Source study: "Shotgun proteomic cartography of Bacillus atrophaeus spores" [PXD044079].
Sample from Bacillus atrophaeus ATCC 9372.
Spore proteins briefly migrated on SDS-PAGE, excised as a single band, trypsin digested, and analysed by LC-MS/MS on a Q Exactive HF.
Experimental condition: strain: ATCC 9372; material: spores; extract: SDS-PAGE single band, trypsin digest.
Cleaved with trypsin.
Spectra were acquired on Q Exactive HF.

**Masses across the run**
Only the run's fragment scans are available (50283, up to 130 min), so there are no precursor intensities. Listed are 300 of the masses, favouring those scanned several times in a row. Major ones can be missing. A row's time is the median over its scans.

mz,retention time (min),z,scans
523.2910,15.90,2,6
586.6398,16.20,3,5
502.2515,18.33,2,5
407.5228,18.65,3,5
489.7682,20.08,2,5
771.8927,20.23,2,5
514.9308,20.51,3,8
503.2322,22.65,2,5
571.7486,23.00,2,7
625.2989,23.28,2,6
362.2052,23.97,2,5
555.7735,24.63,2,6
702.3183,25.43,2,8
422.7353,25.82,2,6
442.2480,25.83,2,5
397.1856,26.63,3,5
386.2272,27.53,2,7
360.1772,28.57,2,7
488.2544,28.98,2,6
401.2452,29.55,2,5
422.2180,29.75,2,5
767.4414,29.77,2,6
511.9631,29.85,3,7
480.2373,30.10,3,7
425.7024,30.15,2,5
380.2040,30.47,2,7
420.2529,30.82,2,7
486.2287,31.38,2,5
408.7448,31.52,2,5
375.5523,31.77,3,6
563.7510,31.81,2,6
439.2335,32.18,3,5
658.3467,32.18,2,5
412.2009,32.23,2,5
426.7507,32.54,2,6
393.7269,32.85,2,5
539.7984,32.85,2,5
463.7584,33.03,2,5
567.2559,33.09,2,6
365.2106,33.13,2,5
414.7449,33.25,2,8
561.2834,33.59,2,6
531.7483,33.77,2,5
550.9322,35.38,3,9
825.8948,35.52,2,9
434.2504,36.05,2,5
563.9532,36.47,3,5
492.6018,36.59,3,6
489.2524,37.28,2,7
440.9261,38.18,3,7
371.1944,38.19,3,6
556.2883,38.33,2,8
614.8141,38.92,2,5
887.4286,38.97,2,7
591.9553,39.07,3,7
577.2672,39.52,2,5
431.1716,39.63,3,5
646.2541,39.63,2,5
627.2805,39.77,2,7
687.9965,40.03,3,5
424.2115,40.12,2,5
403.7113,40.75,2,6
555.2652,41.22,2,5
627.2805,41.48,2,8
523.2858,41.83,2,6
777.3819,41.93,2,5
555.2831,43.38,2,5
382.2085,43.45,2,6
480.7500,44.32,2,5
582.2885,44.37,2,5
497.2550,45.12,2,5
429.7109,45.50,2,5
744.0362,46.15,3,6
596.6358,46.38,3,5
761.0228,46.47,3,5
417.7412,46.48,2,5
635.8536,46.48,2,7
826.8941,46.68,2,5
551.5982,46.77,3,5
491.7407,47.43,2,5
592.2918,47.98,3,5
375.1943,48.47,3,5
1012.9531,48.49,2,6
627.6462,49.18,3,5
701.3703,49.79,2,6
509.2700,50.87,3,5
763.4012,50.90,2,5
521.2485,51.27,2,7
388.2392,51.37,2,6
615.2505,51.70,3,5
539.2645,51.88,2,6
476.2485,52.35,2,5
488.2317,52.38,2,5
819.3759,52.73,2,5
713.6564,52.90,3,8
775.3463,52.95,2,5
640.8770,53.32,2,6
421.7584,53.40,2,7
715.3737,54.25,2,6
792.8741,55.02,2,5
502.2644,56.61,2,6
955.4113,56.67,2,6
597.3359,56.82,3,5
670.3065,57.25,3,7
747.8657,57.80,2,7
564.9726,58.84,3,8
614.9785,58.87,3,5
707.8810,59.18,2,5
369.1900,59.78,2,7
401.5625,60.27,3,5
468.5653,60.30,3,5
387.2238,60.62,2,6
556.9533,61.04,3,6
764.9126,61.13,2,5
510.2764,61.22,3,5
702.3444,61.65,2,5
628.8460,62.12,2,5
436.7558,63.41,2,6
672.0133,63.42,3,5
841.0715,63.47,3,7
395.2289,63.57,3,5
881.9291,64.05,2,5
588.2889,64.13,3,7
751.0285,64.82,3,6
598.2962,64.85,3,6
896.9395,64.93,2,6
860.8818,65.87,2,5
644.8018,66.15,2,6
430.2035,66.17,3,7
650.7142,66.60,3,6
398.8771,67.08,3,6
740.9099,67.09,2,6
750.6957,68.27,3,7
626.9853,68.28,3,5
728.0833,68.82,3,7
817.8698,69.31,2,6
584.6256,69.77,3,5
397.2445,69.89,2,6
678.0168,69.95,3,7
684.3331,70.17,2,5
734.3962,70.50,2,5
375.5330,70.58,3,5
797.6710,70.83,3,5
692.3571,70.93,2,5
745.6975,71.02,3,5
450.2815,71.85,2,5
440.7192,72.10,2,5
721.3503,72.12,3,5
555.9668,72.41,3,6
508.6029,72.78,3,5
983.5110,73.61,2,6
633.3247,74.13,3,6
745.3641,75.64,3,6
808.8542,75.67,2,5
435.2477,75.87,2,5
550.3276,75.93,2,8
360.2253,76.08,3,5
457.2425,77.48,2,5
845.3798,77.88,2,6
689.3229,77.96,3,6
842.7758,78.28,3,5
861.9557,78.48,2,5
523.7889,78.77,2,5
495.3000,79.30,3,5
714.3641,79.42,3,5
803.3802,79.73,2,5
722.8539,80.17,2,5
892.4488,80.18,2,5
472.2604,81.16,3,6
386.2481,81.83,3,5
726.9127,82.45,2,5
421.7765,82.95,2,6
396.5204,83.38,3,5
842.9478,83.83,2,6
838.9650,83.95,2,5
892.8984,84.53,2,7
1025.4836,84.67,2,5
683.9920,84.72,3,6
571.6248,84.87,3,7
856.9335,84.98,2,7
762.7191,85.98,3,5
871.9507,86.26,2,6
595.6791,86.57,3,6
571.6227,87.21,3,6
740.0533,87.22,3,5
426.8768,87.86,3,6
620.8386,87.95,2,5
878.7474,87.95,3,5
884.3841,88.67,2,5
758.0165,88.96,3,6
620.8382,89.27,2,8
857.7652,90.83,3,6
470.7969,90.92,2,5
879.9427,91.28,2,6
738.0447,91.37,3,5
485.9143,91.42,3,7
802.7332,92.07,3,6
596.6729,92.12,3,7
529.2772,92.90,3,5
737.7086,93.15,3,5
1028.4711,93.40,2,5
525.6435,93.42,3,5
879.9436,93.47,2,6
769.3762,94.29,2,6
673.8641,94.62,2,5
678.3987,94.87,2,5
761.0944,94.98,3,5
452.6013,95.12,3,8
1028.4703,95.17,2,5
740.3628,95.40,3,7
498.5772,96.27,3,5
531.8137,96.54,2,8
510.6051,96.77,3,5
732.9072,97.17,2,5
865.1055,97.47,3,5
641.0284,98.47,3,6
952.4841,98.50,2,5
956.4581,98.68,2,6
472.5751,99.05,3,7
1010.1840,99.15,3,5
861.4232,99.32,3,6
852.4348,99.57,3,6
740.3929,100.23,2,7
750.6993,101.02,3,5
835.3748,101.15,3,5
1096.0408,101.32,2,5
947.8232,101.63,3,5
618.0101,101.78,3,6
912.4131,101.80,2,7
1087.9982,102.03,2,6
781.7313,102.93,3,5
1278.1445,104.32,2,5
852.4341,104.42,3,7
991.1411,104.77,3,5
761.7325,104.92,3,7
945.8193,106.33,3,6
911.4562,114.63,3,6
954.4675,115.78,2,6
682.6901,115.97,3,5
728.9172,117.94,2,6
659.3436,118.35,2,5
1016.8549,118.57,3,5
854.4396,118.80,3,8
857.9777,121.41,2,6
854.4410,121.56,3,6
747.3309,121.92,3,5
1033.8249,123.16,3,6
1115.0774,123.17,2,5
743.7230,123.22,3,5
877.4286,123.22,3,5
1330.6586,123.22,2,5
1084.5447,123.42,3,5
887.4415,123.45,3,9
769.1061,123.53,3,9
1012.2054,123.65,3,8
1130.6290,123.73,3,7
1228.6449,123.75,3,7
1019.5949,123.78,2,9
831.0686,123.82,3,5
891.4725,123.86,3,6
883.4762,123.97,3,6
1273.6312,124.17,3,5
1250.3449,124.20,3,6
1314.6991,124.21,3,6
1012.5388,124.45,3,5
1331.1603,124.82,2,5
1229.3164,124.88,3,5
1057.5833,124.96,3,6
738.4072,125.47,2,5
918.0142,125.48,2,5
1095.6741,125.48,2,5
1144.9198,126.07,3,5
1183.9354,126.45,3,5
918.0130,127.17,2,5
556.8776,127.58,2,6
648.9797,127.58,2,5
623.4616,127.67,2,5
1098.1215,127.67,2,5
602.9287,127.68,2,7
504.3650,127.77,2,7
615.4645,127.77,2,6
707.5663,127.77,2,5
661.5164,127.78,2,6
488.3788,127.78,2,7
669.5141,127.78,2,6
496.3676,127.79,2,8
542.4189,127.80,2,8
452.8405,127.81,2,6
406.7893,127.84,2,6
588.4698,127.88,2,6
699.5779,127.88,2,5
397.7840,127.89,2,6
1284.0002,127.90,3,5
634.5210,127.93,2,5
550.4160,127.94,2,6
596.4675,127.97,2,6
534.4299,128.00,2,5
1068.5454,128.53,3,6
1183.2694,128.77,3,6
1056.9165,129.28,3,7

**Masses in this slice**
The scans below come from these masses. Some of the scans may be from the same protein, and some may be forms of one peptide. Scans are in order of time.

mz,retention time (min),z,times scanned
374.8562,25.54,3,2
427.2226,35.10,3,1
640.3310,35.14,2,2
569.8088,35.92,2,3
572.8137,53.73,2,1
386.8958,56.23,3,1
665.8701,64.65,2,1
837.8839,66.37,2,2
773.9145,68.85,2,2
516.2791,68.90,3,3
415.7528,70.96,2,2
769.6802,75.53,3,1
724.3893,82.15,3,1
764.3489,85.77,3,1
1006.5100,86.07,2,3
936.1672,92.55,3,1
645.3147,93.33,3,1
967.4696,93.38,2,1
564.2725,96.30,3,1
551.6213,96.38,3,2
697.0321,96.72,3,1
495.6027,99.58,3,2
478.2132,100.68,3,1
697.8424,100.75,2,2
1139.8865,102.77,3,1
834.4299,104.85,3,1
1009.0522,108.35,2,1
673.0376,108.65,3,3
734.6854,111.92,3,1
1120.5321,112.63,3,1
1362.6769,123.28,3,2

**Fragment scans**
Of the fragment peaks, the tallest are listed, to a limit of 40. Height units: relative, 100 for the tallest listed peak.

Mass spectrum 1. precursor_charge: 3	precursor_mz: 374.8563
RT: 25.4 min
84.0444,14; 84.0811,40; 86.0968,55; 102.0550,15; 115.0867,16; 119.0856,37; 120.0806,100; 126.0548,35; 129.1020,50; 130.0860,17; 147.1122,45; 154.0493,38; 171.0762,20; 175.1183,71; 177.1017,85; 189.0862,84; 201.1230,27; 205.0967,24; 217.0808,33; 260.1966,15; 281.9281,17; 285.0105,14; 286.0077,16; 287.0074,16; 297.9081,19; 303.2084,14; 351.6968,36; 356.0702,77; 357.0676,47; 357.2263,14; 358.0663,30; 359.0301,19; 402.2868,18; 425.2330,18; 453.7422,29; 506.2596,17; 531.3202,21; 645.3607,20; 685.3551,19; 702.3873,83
Fragment annotation:
120.0806 imm F
189.0862 a2
702.3873 y6
175.1183 y1
84.0811 imm K-NH3
351.6968 y6^2
217.0808 b2
453.7422 y8^2
531.3202 y4
645.3607 y5
685.3551 y6-NH3
402.2868 y3
425.2330 y7^2
102.0550 imm E
84.0444 imm E-H2O
303.2084 y2
Suggested sequence: SEGFGNEVKR
Certainty: 99%

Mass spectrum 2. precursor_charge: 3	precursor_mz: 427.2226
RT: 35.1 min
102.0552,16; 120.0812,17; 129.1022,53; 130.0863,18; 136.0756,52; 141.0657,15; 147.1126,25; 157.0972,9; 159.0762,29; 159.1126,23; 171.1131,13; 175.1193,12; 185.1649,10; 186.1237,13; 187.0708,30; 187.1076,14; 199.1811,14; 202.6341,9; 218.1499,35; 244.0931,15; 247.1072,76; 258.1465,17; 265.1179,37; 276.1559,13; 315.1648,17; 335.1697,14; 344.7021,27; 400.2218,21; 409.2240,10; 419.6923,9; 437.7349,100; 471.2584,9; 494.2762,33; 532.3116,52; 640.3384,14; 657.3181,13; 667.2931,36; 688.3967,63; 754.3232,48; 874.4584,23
Fragment annotation:
437.7349 y9^2
688.3967 y7
129.1022 y1-H2O
532.3116 y5
136.0756 imm Y
265.1179 a2
218.1499 y2
494.2762 y10^2
187.0708 internal GE
159.0762 internal GE-CO
344.7021 y7^2
147.1126 y1
874.4584 y9
400.2218 y8-H2O^2
130.0863 y1-NH3
258.1465 y5-NH3^2
315.1648 internal GKE
102.0552 a1
244.0931 internal GEG
171.1131 internal LG
186.1237 internal GK
409.2240 y8^2
157.0972 internal GV
Suggested sequence: EYLGEGVGKEAK
Certainty: 99%

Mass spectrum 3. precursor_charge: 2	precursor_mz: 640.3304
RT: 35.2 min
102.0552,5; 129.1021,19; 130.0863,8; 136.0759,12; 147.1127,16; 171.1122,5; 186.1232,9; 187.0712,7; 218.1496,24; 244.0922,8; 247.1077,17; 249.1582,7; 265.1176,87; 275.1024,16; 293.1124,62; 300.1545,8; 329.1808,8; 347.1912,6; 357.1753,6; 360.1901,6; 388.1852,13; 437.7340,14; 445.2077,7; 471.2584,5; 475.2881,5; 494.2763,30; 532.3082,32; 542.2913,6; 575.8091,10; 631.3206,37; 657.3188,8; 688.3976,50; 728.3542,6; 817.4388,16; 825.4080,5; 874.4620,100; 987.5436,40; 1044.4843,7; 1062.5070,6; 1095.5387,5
Same neutral mass as scan 2, in a different charge state and at about the same time. Recurring here: that scan's y1, y2, y5, y7, y9, y9^2 and y10^2.
Fragment annotation:
874.4620 y9
265.1176 a2
293.1124 b2
688.3976 y7
987.5436 y10
631.3206 p-H2O^2
532.3082 y5
494.2763 y10^2
218.1496 y2
129.1021 y1-H2O
817.4388 y8
275.1024 b2-H2O
147.1127 y1
437.7340 y9^2
388.1852 b3-H2O
136.0759 imm Y
575.8091 y11^2
186.1232 internal GK
300.1545 internal LGE
130.0863 y1-NH3
329.1808 y3-H2O
244.0922 internal GEG
187.0712 internal GE
445.2077 b4-H2O
357.1753 internal LGEG
1062.5070 b10
347.1912 y3
475.2881 y4
171.1122 internal LG
102.0552 a1
Suggested sequence: EYLGEGVGKEAK
Certainty: 99%

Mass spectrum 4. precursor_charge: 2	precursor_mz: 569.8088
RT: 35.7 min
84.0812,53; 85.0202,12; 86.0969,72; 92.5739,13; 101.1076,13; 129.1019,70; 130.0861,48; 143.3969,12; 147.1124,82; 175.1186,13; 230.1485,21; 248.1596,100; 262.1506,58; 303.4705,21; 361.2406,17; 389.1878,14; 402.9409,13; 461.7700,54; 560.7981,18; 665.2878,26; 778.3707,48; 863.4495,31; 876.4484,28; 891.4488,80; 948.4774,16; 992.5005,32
Fragment annotation:
248.1596 y2
147.1124 y1
891.4488 b7
86.0969 imm L/I
129.1019 y1-H2O
461.7700 y7^2
84.0812 imm K-NH3
778.3707 b6
130.0861 y1-NH3
992.5005 b8
665.2878 b5
230.1485 y2-H2O
560.7981 p-H2O^2
361.2406 y3
101.1076 imm K
Suggested sequence: SEYREIITK
Certainty: 99%

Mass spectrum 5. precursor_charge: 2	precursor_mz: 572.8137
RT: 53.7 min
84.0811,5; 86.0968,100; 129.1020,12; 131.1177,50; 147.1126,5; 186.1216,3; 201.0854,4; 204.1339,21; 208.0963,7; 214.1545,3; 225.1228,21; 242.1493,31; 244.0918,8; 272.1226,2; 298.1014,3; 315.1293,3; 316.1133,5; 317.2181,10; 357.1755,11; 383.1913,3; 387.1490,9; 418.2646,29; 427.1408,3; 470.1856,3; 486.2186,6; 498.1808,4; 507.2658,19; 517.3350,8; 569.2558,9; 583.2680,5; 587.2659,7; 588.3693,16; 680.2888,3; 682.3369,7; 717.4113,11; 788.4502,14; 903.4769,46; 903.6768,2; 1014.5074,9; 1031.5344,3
Fragment annotation:
86.0968 imm L/I
903.4769 y9
242.1493 b2
418.2646 y4
204.1339 y2
225.1228 b2-NH3
507.2658 y10-H2O^2
588.3693 y6
788.4502 y8
129.1020 y1-H2O
357.1755 b3
717.4113 y7
317.2181 y3
387.1490 internal DAEA
1014.5074 y10-NH3
244.0918 internal QD
517.3350 y5
84.0811 imm K-NH3
147.1126 y1
316.1133 internal DAE
201.0854 internal AE
214.1545 a2
186.1216 y2-H2O
298.1014 internal DAE-H2O
315.1293 internal QDA
1031.5344 y10
272.1226 internal AEA
Suggested sequence: LQDAEAVTIGK
Certainty: 99%

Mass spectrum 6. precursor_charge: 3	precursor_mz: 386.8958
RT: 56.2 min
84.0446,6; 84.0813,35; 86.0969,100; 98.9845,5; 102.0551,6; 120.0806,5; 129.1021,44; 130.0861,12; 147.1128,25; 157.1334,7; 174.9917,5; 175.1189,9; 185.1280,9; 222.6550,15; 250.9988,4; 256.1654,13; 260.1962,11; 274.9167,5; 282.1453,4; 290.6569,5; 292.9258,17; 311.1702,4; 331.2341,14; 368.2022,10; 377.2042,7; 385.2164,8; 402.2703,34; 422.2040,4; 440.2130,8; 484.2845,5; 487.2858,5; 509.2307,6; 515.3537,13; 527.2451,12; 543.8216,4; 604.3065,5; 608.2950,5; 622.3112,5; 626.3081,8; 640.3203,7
Fragment annotation:
86.0969 imm L/I
129.1021 y1-H2O
84.0813 imm K-NH3
402.2703 y4
147.1128 y1
331.2341 y3
256.1654 internal LAA
515.3537 y5
527.2451 b5-H2O
130.0861 y1-NH3
260.1962 y2
185.1280 internal LA
626.3081 b6-H2O
440.2130 b4-H2O
157.1334 internal LA-CO
102.0551 a1
84.0446 imm E-H2O
311.1702 b3-H2O
Suggested sequence: EAKESVLAALK
Certainty: 99%

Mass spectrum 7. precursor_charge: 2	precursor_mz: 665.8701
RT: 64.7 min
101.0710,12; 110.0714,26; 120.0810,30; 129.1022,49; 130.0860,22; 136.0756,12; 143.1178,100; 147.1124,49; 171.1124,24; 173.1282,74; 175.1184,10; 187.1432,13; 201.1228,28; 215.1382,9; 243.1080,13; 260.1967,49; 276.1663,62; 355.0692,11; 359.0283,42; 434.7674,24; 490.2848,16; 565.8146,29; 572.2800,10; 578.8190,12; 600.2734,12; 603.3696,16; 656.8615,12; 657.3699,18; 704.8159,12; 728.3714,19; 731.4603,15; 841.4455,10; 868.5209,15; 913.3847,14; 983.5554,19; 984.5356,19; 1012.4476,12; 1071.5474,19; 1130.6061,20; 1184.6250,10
Fragment annotation:
173.1282 a2
260.1967 y2
129.1022 y1-H2O
147.1124 y1
120.0810 imm F
565.8146 y9^2
201.1228 b2
110.0714 imm H
434.7674 y7^2
130.0860 y1-NH3
1130.6061 y9
728.3714 b6
1071.5474 b9
983.5554 y8
603.3696 y5
490.2848 y4
868.5209 y7
731.4603 y6
187.1432 internal IT-CO
600.2734 b5
656.8615 p-H2O^2
572.2800 a5
841.4455 b7
1184.6250 b10
215.1382 internal IT
Suggested sequence: SLFDHKITELK
Certainty: 99%

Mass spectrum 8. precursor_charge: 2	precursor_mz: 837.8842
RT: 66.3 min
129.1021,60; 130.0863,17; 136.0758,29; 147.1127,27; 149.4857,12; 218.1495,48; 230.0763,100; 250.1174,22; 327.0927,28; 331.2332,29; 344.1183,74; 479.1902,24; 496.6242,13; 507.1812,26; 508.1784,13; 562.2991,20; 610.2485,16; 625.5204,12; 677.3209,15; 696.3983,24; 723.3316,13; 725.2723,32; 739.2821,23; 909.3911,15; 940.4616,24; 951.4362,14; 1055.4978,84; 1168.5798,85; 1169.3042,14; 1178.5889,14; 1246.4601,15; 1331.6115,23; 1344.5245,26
Fragment annotation:
230.0763 b2
1168.5798 y10
1055.4978 y9
344.1183 b3
129.1021 y1-H2O
218.1495 y2
331.2332 y3
136.0758 imm Y
327.0927 b3-NH3
147.1127 y1
1344.5245 b11
507.1812 b4
479.1902 a4
940.4616 y8
696.3983 y6
130.0863 y1-NH3
Suggested sequence: DNNYLDDEHEVIAK
Certainty: 99%

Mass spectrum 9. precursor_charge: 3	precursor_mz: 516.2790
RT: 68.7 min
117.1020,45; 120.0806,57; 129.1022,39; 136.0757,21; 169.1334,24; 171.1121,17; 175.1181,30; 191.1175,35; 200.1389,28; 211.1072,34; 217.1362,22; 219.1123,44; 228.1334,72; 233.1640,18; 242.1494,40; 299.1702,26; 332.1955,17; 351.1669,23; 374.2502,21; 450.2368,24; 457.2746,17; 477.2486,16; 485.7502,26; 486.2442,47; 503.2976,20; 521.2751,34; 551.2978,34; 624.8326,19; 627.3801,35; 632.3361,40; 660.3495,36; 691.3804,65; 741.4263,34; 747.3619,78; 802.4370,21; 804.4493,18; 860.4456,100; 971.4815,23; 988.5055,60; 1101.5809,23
Fragment annotation:
860.4456 y7
747.3619 y6
228.1334 b2
988.5055 y8
120.0806 imm F
486.2442 y8-NH3^2
219.1123 internal AF
242.1494 internal LQ
632.3361 y5
660.3495 y11^2
191.1175 internal AF-CO
551.2978 y9^2
211.1072 b2-NH3
175.1181 y1
200.1389 a2
299.1702 b3
485.7502 y8-H2O^2
971.4815 y8-NH3
1101.5809 y9
374.2502 y3
503.2976 y4
624.8326 y10^2
332.1955 internal AFL
Suggested sequence: VQAFLQLDEEKAR
Certainty: 99%
Looks chimeric with: SKQQIGVIGLAVM[+15.9949]GK (3+, m/z 515.63): y3 351.1669, y4 450.2368, y5 521.2751, y7 691.3804, b7 741.4263

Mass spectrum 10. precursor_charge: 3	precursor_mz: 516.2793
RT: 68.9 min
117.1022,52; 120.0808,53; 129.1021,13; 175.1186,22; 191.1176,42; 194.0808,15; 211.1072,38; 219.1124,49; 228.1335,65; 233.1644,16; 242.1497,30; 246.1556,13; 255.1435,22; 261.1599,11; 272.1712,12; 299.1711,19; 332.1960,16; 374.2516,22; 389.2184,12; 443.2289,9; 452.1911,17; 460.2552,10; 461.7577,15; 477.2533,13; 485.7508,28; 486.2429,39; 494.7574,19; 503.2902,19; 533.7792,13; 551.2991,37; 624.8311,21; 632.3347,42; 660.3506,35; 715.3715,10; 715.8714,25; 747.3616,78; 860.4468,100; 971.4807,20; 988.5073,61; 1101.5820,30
Same precursor as scan 9 and at about the same time. Shared peaks include that scan's y5, y6, y7, y8, y9, y9^2, y10^2 and y11^2.
Fragment annotation:
860.4468 y7
747.3616 y6
228.1335 b2
988.5073 y8
120.0808 imm F
219.1124 internal AF
191.1176 internal AF-CO
632.3347 y5
486.2429 y8-NH3^2
211.1072 b2-NH3
551.2991 y9^2
660.3506 y11^2
242.1497 internal LQ
1101.5820 y9
485.7508 y8-H2O^2
715.8714 y12-NH3^2
175.1186 y1
374.2516 y3
624.8311 y10^2
971.4807 y8-NH3
503.2902 y4
299.1711 b3
494.7574 y8^2
332.1960 internal AFL
233.1644 internal FL-CO
246.1556 y2
389.2184 internal FLQ
261.1599 internal FL
715.3715 y12-H2O^2
460.2552 internal QAFL
Suggested sequence: VQAFLQLDEEKAR
Certainty: 99%

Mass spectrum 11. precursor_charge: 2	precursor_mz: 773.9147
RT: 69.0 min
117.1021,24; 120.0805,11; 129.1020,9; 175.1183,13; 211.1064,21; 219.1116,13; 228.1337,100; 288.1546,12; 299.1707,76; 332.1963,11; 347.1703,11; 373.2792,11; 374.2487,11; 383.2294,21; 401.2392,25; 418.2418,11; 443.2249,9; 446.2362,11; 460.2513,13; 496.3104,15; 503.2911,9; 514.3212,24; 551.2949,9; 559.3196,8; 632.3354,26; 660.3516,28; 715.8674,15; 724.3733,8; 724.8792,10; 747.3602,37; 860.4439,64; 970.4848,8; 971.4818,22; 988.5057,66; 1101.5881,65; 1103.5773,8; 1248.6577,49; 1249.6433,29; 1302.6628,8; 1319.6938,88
The same neutral mass as scan 9, in a different charge state and at about the same time. Recurring here: scan 9's y4, y5, y6, y7, y8, y9, y9^2 and y11^2.
Fragment annotation:
228.1337 b2
1319.6938 y11
299.1707 b3
988.5057 y8
1101.5881 y9
860.4439 y7
1248.6577 y10
747.3602 y6
660.3516 y11^2
632.3354 y5
971.4818 y8-NH3
211.1064 b2-NH3
715.8674 y12-NH3^2
175.1183 y1
219.1116 internal AF
460.2513 internal QAFL
446.2362 b4
374.2487 y3
120.0805 imm F
332.1963 internal AFL
347.1703 internal QAF
418.2418 a4
724.8792 y12^2 iso1
551.2949 y9^2
503.2911 y4
724.3733 y12^2
970.4848 y8-H2O
559.3196 b5
1302.6628 y11-NH3
Suggested sequence: VQAFLQLDEEKAR
Certainty: 99%

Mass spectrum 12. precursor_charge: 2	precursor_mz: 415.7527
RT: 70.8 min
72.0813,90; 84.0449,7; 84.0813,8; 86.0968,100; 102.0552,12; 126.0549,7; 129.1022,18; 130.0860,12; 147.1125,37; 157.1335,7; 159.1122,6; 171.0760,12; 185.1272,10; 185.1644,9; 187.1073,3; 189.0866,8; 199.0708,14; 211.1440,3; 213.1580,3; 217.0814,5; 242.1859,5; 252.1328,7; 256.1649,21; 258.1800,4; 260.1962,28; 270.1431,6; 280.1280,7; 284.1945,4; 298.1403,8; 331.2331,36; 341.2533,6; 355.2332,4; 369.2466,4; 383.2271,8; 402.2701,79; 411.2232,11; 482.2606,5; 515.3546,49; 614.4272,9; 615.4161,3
Relative to scan 6, this peptide measures about 328.17 Da lighter. Shared peaks include that scan's y1, y2, y3, y4 and y5.
Fragment annotation:
86.0968 imm L/I
72.0813 imm V
402.2701 y4
515.3546 y5
147.1125 y1
331.2331 y3
260.1962 y2
256.1649 internal LAA
129.1022 y1-H2O
199.0708 b2-H2O
102.0552 a1
130.0860 y1-NH3
411.2232 b4-H2O
185.1272 internal LA
614.4272 y6
185.1644 internal VL-CO
189.0866 a2
84.0813 imm K-NH3
298.1403 b3-H2O
84.0449 imm E-H2O
157.1335 internal LA-CO
159.1122 internal SV-CO
217.0814 b2
482.2606 b5-H2O
242.1859 y2-H2O
369.2466 internal LAAL
355.2332 internal VLAA
284.1945 internal VLA
258.1800 y5^2
213.1580 internal VL
187.1073 internal SV
Suggested sequence: ESVLAALK
Certainty: 99%

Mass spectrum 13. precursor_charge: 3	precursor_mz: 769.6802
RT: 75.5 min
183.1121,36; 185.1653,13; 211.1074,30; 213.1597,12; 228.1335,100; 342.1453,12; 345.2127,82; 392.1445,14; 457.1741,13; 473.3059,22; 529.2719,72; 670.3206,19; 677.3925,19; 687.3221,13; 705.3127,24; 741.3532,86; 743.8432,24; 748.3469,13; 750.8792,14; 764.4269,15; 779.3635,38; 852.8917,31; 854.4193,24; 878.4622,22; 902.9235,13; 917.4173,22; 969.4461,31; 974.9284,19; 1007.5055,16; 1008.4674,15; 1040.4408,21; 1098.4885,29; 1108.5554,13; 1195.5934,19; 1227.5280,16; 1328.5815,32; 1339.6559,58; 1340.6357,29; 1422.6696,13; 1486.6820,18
Fragment annotation:
228.1335 b2
345.2127 y3
1339.6559 y13
779.3635 y15^2
852.8917 y16^2
211.1074 b2-NH3
743.8432 y14^2
917.4173 y17^2
878.4622 y8
473.3059 y4
1040.4408 y19^2
1195.5934 y11
974.9284 y18^2
677.3925 y6
670.3206 y13^2
1486.6820 y14
1007.5055 y9
764.4269 y7
392.1445 internal DEF
457.1741 b4-NH3
748.3469 p-CH4SO^3
1108.5554 y10
342.1453 b3-NH3
Suggested sequence: LNMDEFAM[+15.9949]GSSTENSGFKPTK
Certainty: 99%

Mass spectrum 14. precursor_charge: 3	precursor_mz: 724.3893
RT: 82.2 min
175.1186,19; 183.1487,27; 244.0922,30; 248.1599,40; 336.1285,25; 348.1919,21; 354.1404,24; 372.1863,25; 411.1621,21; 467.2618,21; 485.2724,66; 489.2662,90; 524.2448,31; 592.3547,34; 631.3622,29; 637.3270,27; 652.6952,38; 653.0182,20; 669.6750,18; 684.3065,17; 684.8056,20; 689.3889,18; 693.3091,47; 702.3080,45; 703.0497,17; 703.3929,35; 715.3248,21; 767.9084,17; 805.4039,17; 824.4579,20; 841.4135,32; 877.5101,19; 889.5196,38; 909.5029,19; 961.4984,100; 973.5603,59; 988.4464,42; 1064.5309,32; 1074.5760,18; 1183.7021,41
Fragment annotation:
973.5603 y9
988.4464 b9
1183.7021 y11
248.1599 y2
592.3547 y11^2
841.4135 b8
524.2448 b5
637.3270 b6
336.1285 b3-H2O
354.1404 b3
411.1621 b4
824.4579 y15^2
877.5101 y17-CH4SO^2
909.5029 y17^2
689.3889 y6
703.0497 p-CH4SO^3
767.9084 y14^2
Suggested sequence: SEHGLLFGM[+15.9949]PIGVKDNIVTK
Certainty: 90%

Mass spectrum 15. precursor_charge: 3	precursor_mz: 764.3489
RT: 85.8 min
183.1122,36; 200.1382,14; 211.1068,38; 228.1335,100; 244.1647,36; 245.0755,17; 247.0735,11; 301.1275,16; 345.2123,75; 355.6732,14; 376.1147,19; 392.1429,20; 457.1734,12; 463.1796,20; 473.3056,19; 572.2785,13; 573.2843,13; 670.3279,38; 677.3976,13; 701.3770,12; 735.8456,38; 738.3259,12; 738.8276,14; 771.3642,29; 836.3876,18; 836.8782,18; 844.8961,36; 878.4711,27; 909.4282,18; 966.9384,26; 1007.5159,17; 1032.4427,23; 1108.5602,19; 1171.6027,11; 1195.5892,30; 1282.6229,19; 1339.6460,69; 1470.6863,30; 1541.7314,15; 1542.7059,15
Compared with scan 13, this peptide measures about 15.99 Da lighter. Recurring here: that scan's y4, y6, y8, y9, y10, y11, y13 and y13^2. Moved by the same mass, divided by the ion's charge: scan 13's y14 to 1470.6863, y14^2 to 735.8456, y15^2 to 771.3642, y16^2 to 844.8961, y17^2 to 909.4282.
Fragment annotation:
228.1335 b2
345.2123 y3
1339.6460 y13
670.3279 y13^2
735.8456 y14^2
211.1068 b2-NH3
844.8961 y16^2
1470.6863 y14
1195.5892 y11
771.3642 y15^2
878.4711 y8
966.9384 y18^2
1032.4427 y19^2
463.1796 internal DEFA
392.1429 internal DEF
473.3056 y4
1108.5602 y10
1282.6229 y12
376.1147 internal MDE
836.3876 y16-NH3^2
909.4282 y17^2
1007.5159 y9
245.0755 internal DE
1541.7314 y15
200.1382 a2
677.3976 y6
457.1734 b4-NH3
247.0735 internal MD
Suggested sequence: LNMDEFAMGSSTENSGFKPTK
Certainty: 99%

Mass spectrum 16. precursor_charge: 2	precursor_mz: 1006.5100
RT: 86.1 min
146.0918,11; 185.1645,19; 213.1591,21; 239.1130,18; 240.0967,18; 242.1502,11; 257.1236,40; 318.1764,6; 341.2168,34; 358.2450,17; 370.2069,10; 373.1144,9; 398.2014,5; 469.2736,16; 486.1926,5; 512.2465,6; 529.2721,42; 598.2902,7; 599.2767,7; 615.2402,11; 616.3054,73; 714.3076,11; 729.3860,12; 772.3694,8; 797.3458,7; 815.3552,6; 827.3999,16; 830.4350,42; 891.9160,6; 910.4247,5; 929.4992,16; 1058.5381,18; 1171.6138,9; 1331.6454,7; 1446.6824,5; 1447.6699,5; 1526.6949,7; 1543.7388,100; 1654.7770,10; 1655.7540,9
Fragment annotation:
1543.7388 y14
616.3054 y6
529.2721 y5
830.4350 y8
257.1236 internal QQ
341.2168 b3
213.1591 b2
185.1645 a2
1058.5381 y10
929.4992 y9
827.3999 y15-H2O^2
469.2736 b4
729.3860 y7
714.3076 internal PN[+0.9840]C[+57.0215]LEV
615.2402 internal PN[+0.9840]C[+57.0215]LE
242.1502 internal LQ
1654.7770 y15-NH3
370.2069 internal LQQ
1171.6138 y11
373.1144 internal PN[+0.9840]C[+57.0215]
772.3694 y14^2
599.2767 y6-NH3
1526.6949 y14-NH3
1331.6454 y12
598.2902 y6-H2O
891.9160 y16-NH3^2
318.1764 y3
512.2465 y5-NH3
1446.6824 y13
Suggested sequence: VLQQPN[+0.9840]C[+57.0215]LEVTISPNGNK
Certainty: 99%

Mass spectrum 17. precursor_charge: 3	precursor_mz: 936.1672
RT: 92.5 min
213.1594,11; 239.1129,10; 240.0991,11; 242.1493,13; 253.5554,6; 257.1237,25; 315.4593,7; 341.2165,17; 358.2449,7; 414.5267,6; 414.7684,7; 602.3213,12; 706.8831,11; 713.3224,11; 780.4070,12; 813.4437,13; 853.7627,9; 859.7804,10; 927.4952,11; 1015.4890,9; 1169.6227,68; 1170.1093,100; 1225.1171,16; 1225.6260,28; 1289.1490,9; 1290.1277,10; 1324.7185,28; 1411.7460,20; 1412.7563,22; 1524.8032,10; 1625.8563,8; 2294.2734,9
Against scan 16, this peptide measures about 794.47 Da heavier. Recurring here: scan 16's b2 and b3. Moved by the same mass, divided by the ion's charge: that scan's y14^2 to 1169.6227 (y21^2 here).
Fragment annotation:
1169.6227 y21^2
1324.7185 y12
1225.6260 y22-NH3^2 iso1
1412.7563 y13 iso1
1411.7460 y13
341.2165 b3
1225.1171 y22-NH3^2
813.4437 y15^2
602.3213 y5
713.3224 internal PNC[+57.0215]LEV
213.1594 b2
927.4952 y17^2
1289.1490 y23-NH3^2
1625.8563 y15
Suggested sequence: VLQQPNC[+57.0215]LEVTISPNGNKIVVQAER
Certainty: 90%

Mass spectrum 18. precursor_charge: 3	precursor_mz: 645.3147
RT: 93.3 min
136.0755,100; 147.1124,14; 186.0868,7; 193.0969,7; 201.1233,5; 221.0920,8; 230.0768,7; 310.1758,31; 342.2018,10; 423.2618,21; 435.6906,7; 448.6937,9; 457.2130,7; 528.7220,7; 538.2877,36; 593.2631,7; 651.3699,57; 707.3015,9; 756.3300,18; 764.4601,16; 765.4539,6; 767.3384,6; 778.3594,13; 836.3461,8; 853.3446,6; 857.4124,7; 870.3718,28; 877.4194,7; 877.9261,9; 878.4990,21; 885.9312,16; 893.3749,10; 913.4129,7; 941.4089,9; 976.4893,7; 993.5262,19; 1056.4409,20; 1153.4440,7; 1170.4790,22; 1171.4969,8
Fragment annotation:
136.0755 imm Y
651.3699 y5
538.2877 y4
310.1758 y2
870.3718 b7
1170.4790 b10
878.4990 y7
423.2618 y3
1056.4409 b9
993.5262 y8
756.3300 b6
764.4601 y6
885.9312 y15^2
147.1124 y1
342.2018 internal LLD
877.9261 y15-NH3^2 iso1
941.4089 b8
221.0920 b2
230.0768 internal DN
976.4893 y8-NH3
913.4129 a8
528.7220 b9^2
186.0868 internal NA
877.4194 y15-NH3^2
435.6906 b7^2
193.0969 a2
1153.4440 b10-NH3
853.3446 b7-NH3
Suggested sequence: YGYRTDNADNLLDLYK
Certainty: 99%

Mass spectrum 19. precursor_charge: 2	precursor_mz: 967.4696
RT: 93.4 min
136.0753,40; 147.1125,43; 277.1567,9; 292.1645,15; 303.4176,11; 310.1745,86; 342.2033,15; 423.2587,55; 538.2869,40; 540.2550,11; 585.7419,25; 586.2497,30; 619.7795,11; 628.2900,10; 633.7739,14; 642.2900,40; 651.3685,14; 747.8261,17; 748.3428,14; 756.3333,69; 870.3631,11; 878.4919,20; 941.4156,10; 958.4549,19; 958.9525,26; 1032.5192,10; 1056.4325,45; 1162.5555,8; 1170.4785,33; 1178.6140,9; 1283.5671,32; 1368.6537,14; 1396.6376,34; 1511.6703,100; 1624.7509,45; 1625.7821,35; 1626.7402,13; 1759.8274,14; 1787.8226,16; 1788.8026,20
Same neutral mass as scan 18, in a different charge state and at about the same time. Shared peaks include that scan's b9, b10, y1, y2, y3, y4, y5 and y7.
Fragment annotation:
1511.6703 b13
310.1745 y2
756.3333 b6
423.2587 y3
1056.4325 b9
1624.7509 b14
147.1125 y1
136.0753 imm Y
538.2869 y4
642.2900 b11^2
1396.6376 b12
1170.4785 b10
1283.5671 b11
958.9525 p-NH3^2
585.7419 b10^2
878.4919 y7
958.4549 p-H2O^2
747.8261 b13-NH3^2
1787.8226 b15
292.1645 y2-H2O
342.2033 internal LLD
633.7739 b11-NH3^2
651.3685 y5
1368.6537 a12
1759.8274 a15
870.3631 b7
540.2550 b4
941.4156 b8
1178.6140 y10
Suggested sequence: YGYRTDNADNLLDLYK
Certainty: 99%

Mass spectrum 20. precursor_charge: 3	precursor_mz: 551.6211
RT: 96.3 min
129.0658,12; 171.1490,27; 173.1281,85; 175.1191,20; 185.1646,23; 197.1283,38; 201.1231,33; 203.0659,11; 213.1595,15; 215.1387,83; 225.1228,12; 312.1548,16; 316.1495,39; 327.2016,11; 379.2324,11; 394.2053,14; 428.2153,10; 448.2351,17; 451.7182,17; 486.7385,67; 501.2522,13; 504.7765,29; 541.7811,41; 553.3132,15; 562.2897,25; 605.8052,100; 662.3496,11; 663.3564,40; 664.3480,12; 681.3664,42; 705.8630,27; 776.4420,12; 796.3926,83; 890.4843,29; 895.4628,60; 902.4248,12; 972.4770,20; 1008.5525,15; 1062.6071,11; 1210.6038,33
Fragment annotation:
605.8052 y10^2
173.1281 internal IS-CO
796.3926 y6
215.1387 a2
895.4628 y7
681.3664 y5
663.3564 y5-H2O
316.1495 internal ISD
1210.6038 y10
201.1231 internal IS
504.7765 y8^2
705.8630 y12^2
562.2897 y9^2
185.1646 internal LV-CO
175.1191 y1
448.2351 y7^2
312.1548 b3-H2O
213.1595 internal LV
553.3132 y4
1008.5525 y8
225.1228 b2-H2O
203.0659 internal SD
662.3496 y11^2
Suggested sequence: EISISDLVDQSYKR
Certainty: 99%

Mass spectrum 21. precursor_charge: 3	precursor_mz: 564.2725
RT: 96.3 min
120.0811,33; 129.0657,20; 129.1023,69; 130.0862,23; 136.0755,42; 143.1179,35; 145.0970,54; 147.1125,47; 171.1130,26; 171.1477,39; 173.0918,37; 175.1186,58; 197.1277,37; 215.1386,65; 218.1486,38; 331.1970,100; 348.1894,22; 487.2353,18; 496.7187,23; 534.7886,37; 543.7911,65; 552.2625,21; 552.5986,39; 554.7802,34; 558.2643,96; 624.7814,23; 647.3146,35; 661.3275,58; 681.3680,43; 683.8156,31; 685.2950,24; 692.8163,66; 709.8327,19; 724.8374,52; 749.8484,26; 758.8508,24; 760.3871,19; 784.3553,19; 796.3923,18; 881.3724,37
Fragment annotation:
558.2643 p-H2O^3
215.1386 a2
175.1186 y1
724.8374 y12^2
681.3680 y5
136.0755 imm Y
749.8484 b13-H2O^2
758.8508 b13^2
624.7814 y10^2
796.3923 y6
Suggested sequence: EISISDLVDQSYKR with a potassium ion in place of a proton (+37.956 Da); the site is not settled
Certainty: 40%

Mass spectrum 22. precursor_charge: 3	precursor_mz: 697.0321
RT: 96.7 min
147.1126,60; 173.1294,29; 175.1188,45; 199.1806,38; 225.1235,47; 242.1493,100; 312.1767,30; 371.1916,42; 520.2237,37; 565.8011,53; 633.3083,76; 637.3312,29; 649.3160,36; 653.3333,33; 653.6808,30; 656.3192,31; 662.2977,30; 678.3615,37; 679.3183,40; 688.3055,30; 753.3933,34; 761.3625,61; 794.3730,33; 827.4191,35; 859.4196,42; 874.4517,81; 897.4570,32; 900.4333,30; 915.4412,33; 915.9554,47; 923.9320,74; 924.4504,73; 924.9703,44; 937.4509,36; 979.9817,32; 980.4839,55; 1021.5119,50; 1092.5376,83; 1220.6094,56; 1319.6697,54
Fragment annotation:
242.1493 b2
1092.5376 y9
874.4517 y7
633.3083 y5
761.3625 y6
147.1126 y1
1220.6094 y10
980.4839 y17-NH3^2 iso1
1319.6697 y11
1021.5119 y8
225.1235 b2-NH3
915.9554 y16-NH3^2
371.1916 b3
520.2237 y4
979.9817 y17-NH3^2
Suggested sequence: IQEVDGKVQAFLQLDEEK
Certainty: 99%

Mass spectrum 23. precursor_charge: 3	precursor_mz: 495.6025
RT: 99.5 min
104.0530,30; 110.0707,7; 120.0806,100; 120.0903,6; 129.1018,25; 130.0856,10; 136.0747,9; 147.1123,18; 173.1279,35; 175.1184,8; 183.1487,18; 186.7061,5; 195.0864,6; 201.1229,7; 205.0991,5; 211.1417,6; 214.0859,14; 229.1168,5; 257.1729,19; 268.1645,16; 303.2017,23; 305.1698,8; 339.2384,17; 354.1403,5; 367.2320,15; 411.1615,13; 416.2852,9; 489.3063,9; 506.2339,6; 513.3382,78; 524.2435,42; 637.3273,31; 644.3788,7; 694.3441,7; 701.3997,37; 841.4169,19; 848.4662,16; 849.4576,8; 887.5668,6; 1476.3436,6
Compared with scan 14, the neutral mass is about 686.36 Da lighter. The peaks in common include scan 14's b3, b4, b5, b6 and b8.
Fragment annotation:
120.0806 imm F
513.3382 y5
524.2435 b5
701.3997 y7
637.3273 b6
104.0530 imm M
129.1018 y1-H2O
303.2017 y3
257.1729 y5^2
841.4169 b8
183.1487 internal PI-CO
147.1123 y1
848.4662 y8
268.1645 internal PIG
367.2320 internal PIGV
411.1615 b4
130.0856 y1-NH3
416.2852 y4
644.3788 y6
110.0707 imm H
211.1417 internal PI
506.2339 b5-H2O
195.0864 internal HG
354.1403 b3
Suggested sequence: SEHGLLFGMPIGVK
Certainty: 99%

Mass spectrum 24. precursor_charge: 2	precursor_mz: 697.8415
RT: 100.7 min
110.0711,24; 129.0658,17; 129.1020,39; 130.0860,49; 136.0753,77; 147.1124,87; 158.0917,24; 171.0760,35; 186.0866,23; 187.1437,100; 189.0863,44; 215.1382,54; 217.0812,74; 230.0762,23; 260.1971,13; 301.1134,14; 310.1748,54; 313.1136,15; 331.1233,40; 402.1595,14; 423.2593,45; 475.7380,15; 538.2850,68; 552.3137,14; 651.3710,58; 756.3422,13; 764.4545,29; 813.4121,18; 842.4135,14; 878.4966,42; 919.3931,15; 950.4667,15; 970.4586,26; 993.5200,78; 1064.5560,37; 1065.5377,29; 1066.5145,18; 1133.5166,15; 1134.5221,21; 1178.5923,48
Relative to scan 18, this peptide measures about 539.25 Da lighter. The peaks in common include scan 18's y1, y2, y3, y4, y5, y6, y7 and y8. Moved by the same mass: scan 18's b6 to 217.0812 (b2 here), b7 to 331.1233 (b3 here), b8 to 402.1595 (b4 here).
Fragment annotation:
147.1124 y1
993.5200 y8
136.0753 imm Y
217.0812 b2
538.2850 y4
651.3710 y5
310.1748 y2
130.0860 y1-NH3
1178.5923 y10
423.2593 y3
189.0863 a2
878.4966 y7
331.1233 b3
129.1020 y1-H2O
1064.5560 y9
764.4545 y6
158.0917 internal NA-CO
186.0866 internal NA
230.0762 internal DN
313.1136 b3-H2O
301.1134 internal DNA
402.1595 b4
Suggested sequence: TDNADNLLDLYK
Certainty: 99%
Looks chimeric with: TLLDHFDQYIK (2+, m/z 696.86): b2 215.1382, y2 260.1971, y6 813.4121, y7 950.4667, b8 970.4586, b9 1133.5166

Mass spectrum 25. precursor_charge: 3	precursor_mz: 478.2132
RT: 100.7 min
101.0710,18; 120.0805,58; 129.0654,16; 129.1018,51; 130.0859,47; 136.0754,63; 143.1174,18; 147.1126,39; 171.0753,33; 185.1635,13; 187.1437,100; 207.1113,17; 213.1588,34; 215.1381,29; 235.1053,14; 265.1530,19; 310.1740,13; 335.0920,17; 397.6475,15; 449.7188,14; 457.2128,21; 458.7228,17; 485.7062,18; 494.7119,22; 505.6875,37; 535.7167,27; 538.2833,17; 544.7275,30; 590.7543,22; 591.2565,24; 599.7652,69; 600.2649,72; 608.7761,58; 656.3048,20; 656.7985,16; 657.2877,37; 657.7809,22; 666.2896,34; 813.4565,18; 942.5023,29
Fragment annotation:
600.2649 y10-NH3^2
599.7652 y10-H2O^2
136.0754 imm Y
608.7761 y10^2
129.1018 y1-H2O
130.0859 y1-NH3
147.1126 y1
657.2877 y11-H2O^2
666.2896 y11^2
657.7809 y11-NH3^2
538.2833 y4
310.1740 y2
Suggested sequence: TDNADNLLDLYK, carrying a calcium ion in place of two protons (+37.947 Da) at an undetermined site
Certainty: 40%

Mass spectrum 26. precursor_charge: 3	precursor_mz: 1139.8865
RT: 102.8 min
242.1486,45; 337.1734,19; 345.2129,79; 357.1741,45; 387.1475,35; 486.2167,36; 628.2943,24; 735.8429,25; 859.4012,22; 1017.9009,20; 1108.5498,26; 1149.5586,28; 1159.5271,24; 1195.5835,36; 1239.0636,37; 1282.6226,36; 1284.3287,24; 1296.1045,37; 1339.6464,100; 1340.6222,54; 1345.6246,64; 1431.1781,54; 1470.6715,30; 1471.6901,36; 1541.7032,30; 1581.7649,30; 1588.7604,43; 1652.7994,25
Fragment annotation:
1339.6464 y13
345.2129 y3
1345.6246 y25^2
357.1741 b3
242.1486 b2
1195.5835 y11
1282.6226 y12
387.1475 internal DAEA
1470.6715 y14
1541.7032 y15
1581.7649 b15-H2O
1108.5498 y10
735.8429 y14^2
628.2943 b6
Suggested sequence: LQDAEAVTIGKLNMDEFAMGSSTENSGFKPTK via the M+1 peak
Certainty: 75%
Other possibilities: LQDAEAVTIGKLN[+0.9840]MDEFAMGSSTENSGFKPTK (confidence 15%)

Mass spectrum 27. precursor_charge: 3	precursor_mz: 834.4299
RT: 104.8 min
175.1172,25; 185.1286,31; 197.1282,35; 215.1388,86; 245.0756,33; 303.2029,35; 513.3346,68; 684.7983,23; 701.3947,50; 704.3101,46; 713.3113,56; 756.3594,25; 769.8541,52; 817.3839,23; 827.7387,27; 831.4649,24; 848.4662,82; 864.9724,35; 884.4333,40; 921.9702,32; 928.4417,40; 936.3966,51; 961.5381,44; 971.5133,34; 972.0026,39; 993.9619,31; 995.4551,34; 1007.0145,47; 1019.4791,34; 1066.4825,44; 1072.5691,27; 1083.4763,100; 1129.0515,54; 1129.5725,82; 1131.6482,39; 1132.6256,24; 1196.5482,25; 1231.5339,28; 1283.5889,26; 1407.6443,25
Fragment annotation:
215.1388 a2
848.4662 y8
513.3346 y5
713.3113 b13^2
1129.0515 y21^2
769.8541 b14^2
701.3947 y7
1007.0145 y19^2
704.3101 b13-H2O^2
961.5381 y9
928.4417 b17^2
1131.6482 y11
303.2029 y3
971.5133 y18^2
245.0756 internal DE
921.9702 y17^2
993.9619 b18^2
1231.5339 b11
827.7387 p-H2O^3
684.7983 b12^2
817.3839 b15-H2O^2
Suggested sequence: ELDEAVDSRSEHGLLFGMPIGVK via the M+2 peak
Certainty: 99%

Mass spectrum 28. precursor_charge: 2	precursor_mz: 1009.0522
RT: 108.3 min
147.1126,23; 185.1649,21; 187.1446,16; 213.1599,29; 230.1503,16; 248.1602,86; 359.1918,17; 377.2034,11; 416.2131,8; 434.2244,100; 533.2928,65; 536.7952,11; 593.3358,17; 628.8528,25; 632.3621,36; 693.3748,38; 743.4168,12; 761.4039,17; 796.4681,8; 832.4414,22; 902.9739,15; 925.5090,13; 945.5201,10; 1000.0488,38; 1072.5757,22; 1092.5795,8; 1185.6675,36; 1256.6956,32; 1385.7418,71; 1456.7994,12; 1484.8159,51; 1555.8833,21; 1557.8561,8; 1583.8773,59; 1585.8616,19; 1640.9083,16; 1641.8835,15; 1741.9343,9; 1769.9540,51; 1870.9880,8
Fragment annotation:
434.2244 y4
248.1602 y2
1385.7418 b12
533.2928 y5
1583.8773 b14
1769.9540 b16
1484.8159 b13
693.3748 b12^2
1000.0488 p-H2O^2
1185.6675 b10
632.3621 y6
1256.6956 b11
213.1599 b2
628.8528 b11^2
147.1126 y1
1072.5757 b9
832.4414 y8
185.1649 a2
1555.8833 a14
593.3358 b10^2
761.4039 y7
359.1918 y3-H2O
230.1503 y2-H2O
1640.9083 b15
902.9739 y16^2
925.5090 b8
536.7952 b9^2
377.2034 y3
945.5201 y9
796.4681 b7
1870.9880 b17
416.2131 y4-H2O
Suggested sequence: IVVQAEREFLAEVVGETK
Certainty: 99%

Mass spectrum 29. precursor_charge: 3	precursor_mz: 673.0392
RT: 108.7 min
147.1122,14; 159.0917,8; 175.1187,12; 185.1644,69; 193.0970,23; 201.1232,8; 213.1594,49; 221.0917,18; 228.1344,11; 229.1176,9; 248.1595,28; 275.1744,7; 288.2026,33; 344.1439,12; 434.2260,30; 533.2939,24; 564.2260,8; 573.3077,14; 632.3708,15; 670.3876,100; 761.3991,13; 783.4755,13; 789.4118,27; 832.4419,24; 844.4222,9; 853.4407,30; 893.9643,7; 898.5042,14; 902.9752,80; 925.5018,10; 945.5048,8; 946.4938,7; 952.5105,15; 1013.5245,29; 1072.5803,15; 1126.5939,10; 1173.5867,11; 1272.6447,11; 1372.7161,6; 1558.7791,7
Same neutral mass as scan 28, in a different charge state and at about the same time. Recurring here: scan 28's y1, y2, y4, y5, y6, y7, y8 and y16^2.
Fragment annotation:
902.9752 y16^2
185.1644 a2
213.1594 b2
853.4407 y15^2
434.2260 y4
248.1595 y2
789.4118 y14^2
533.2939 y5
832.4419 y8
1072.5803 b9
952.5105 y17^2
632.3708 y6
147.1122 y1
761.3991 y7
228.1344 internal VQ
925.5018 b8
229.1176 internal EV
201.1232 internal EV-CO
893.9643 y16-H2O^2
Suggested sequence: IVVQAEREFLAEVVGETK
Certainty: 99%
Looks chimeric with: GYLDDIPVADIR (2+, m/z 673.85): y1 175.1187, b2 221.0917, y2 288.2026, b5 564.2260, y6 670.3876, y7 783.4755, y8 898.5042, y9 1013.5245

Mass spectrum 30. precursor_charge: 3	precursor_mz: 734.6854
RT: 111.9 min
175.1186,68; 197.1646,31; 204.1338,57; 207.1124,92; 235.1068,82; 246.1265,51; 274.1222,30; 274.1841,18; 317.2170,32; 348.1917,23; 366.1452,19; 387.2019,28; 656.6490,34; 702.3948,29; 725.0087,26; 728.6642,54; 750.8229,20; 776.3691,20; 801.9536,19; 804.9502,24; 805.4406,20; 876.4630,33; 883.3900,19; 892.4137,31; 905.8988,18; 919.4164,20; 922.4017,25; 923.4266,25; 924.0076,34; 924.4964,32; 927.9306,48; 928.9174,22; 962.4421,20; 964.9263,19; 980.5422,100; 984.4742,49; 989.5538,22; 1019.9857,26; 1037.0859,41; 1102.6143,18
Fragment annotation:
207.1124 a2
235.1068 b2
175.1186 y1
984.4742 y18^2
927.9306 y17^2
656.6490 y18^3
892.4137 y16^2
702.3948 y7
1019.9857 y19^2
348.1917 b3
919.4164 y17-NH3^2
Suggested sequence: YALATYYLLSSSEASANLAR with a calcium ion in place of two protons (+37.947 Da) (unlocalised)
Certainty: 30%

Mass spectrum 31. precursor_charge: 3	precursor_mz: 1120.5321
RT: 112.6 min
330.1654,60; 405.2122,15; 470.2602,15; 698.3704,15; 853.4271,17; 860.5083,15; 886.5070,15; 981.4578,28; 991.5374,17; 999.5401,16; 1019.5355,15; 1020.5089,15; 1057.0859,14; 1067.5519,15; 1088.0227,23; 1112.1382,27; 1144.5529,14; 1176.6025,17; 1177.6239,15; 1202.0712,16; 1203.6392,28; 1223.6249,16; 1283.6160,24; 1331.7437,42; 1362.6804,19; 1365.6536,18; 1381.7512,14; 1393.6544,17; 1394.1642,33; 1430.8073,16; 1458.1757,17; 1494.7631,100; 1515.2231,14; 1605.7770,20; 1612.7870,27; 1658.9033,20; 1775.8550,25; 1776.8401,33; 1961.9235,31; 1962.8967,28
Fragment annotation:
330.1654 b3
1394.1642 y23^2 iso1
1961.9235 y16
981.4578 y16^2
1612.7870 y14
1775.8550 y15
1283.6160 y21^2
1088.0227 y18^2
1362.6804 y12
1176.6025 y10
1458.1757 y24^2
1393.6544 y23^2
1202.0712 y20^2
405.2122 y3
1144.5529 y19^2
Suggested sequence: TVEIEGYYDINVWYSYADNTKTEVVTER via the M+2 peak
Certainty: 90%

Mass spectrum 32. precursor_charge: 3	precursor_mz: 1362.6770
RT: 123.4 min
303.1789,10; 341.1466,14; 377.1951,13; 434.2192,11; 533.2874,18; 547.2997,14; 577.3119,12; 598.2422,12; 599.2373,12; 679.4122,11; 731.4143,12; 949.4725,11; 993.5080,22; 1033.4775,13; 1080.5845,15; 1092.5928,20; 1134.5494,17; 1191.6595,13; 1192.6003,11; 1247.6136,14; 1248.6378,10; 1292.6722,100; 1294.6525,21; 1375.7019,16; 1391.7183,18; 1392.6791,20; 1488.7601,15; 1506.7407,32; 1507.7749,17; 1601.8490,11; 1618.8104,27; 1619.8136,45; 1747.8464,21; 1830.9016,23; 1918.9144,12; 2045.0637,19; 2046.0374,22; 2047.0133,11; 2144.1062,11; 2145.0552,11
Fragment annotation:
1292.6722 y12
1506.7407 y14
1391.7183 y13
533.2874 y5
1488.7601 y14-H2O
1080.5845 y10
1918.9144 b18
598.2422 b6-H2O
599.2373 b6-NH3
Suggested sequence: SVEDNAFLLQAISGVDKMDATSANVDVPDFLSSLTGDIK via the M+3 peak
Certainty: 50%
Other possibilities: SVEDNAFLLQAISGVDKMDATSAN[+0.9840]VDVPDFLSSLTGDIK via the M+2 peak (confidence 5%)

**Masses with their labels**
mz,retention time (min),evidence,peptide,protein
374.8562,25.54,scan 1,SEGFGNEVKR,gatA
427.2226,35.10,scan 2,EYLGEGVGKEAK,gatA
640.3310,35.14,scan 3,EYLGEGVGKEAK,gatA
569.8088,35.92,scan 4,SEYREIITK,Spore coat protein E (A0ABM5LWF3)
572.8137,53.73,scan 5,LQDAEAVTIGK,gatA
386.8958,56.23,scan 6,EAKESVLAALK,gatA
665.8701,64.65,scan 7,SLFDHKITELK,gatA
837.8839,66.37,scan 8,DNNYLDDEHEVIAK,Spore coat protein E (A0ABM5LWF3)
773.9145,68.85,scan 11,VQAFLQLDEEKAR,gatA
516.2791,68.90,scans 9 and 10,VQAFLQLDEEKAR,gatA
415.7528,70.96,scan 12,ESVLAALK,gatA
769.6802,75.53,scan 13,LNMDEFAM[+15.9949]GSSTENSGFKPTK,gatA
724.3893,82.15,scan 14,SEHGLLFGM[+15.9949]PIGVKDNIVTK,gatA
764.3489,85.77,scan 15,LNMDEFAMGSSTENSGFKPTK,gatA
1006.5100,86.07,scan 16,VLQQPN[+0.9840]C[+57.0215]LEVTISPNGNK,Spore coat protein E (A0ABM5LWF3)
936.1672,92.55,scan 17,VLQQPNC[+57.0215]LEVTISPNGNKIVVQAER,Spore coat protein E (A0ABM5LWF3)
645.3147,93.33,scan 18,YGYRTDNADNLLDLYK,gatA
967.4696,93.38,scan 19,YGYRTDNADNLLDLYK,gatA
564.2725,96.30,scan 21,"EISISDLVDQSYKR and a potassium ion in place of a proton (+37.956 Da), position not fixed by the fragments (only a guess)","gatA, if the peptide is right"
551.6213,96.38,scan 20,EISISDLVDQSYKR,gatA
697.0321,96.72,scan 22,IQEVDGKVQAFLQLDEEK,gatA
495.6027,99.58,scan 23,SEHGLLFGMPIGVK,gatA
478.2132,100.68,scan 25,"TDNADNLLDLYK, carrying a calcium ion in place of two protons (+37.947 Da) at an undetermined site (only a guess)","gatA, if the peptide is right"
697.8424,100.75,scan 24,TDNADNLLDLYK,gatA
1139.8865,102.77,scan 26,LQDAEAVTIGKLNMDEFAMGSSTENSGFKPTK via the M+1 peak (uncertain),gatA
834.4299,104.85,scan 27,ELDEAVDSRSEHGLLFGMPIGVK via the M+2 peak,gatA
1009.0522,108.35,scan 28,IVVQAEREFLAEVVGETK,Spore coat protein E (A0ABM5LWF3)
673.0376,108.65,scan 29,IVVQAEREFLAEVVGETK,Spore coat protein E (A0ABM5LWF3)
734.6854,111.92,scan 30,YALATYYLLSSSEASANLAR + a calcium ion in place of two protons (+37.947 Da) (site open) (only a guess),"gatA, if the peptide is right"
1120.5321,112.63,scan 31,TVEIEGYYDINVWYSYADNTKTEVVTER via the M+2 peak,Spore coat protein E (A0ABM5LWF3)
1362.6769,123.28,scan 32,SVEDNAFLLQAISGVDKMDATSANVDVPDFLSSLTGDIK via the M+3 peak (uncertain),"gatA, if the peptide is right"

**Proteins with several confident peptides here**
- Scans 1, 2, 3, 5, 6, 7, 9, 10, 11, 12, 13, 14, 15, 18, 19, 20, 22, 23, 24, 26 and 27: 16 peptides of Glutamyl-tRNA(Gln) amidotransferase subunit A (gatA, A0ABM5LTF3). These scans cover residues 2-12, 19-52, 57-85, 111-142, 266-285, 329-344 and 348-357 of its 485 residues. Scans 21, 25, 30 and 32 may belong here too.
- Scans 4, 8, 16, 17, 28, 29 and 31: 6 peptides of Spore coat protein E (BATR1942_06320, A0ABM5LWF3). These scans cover residues 2-10, 53-80 and 93-142 of its 181 residues.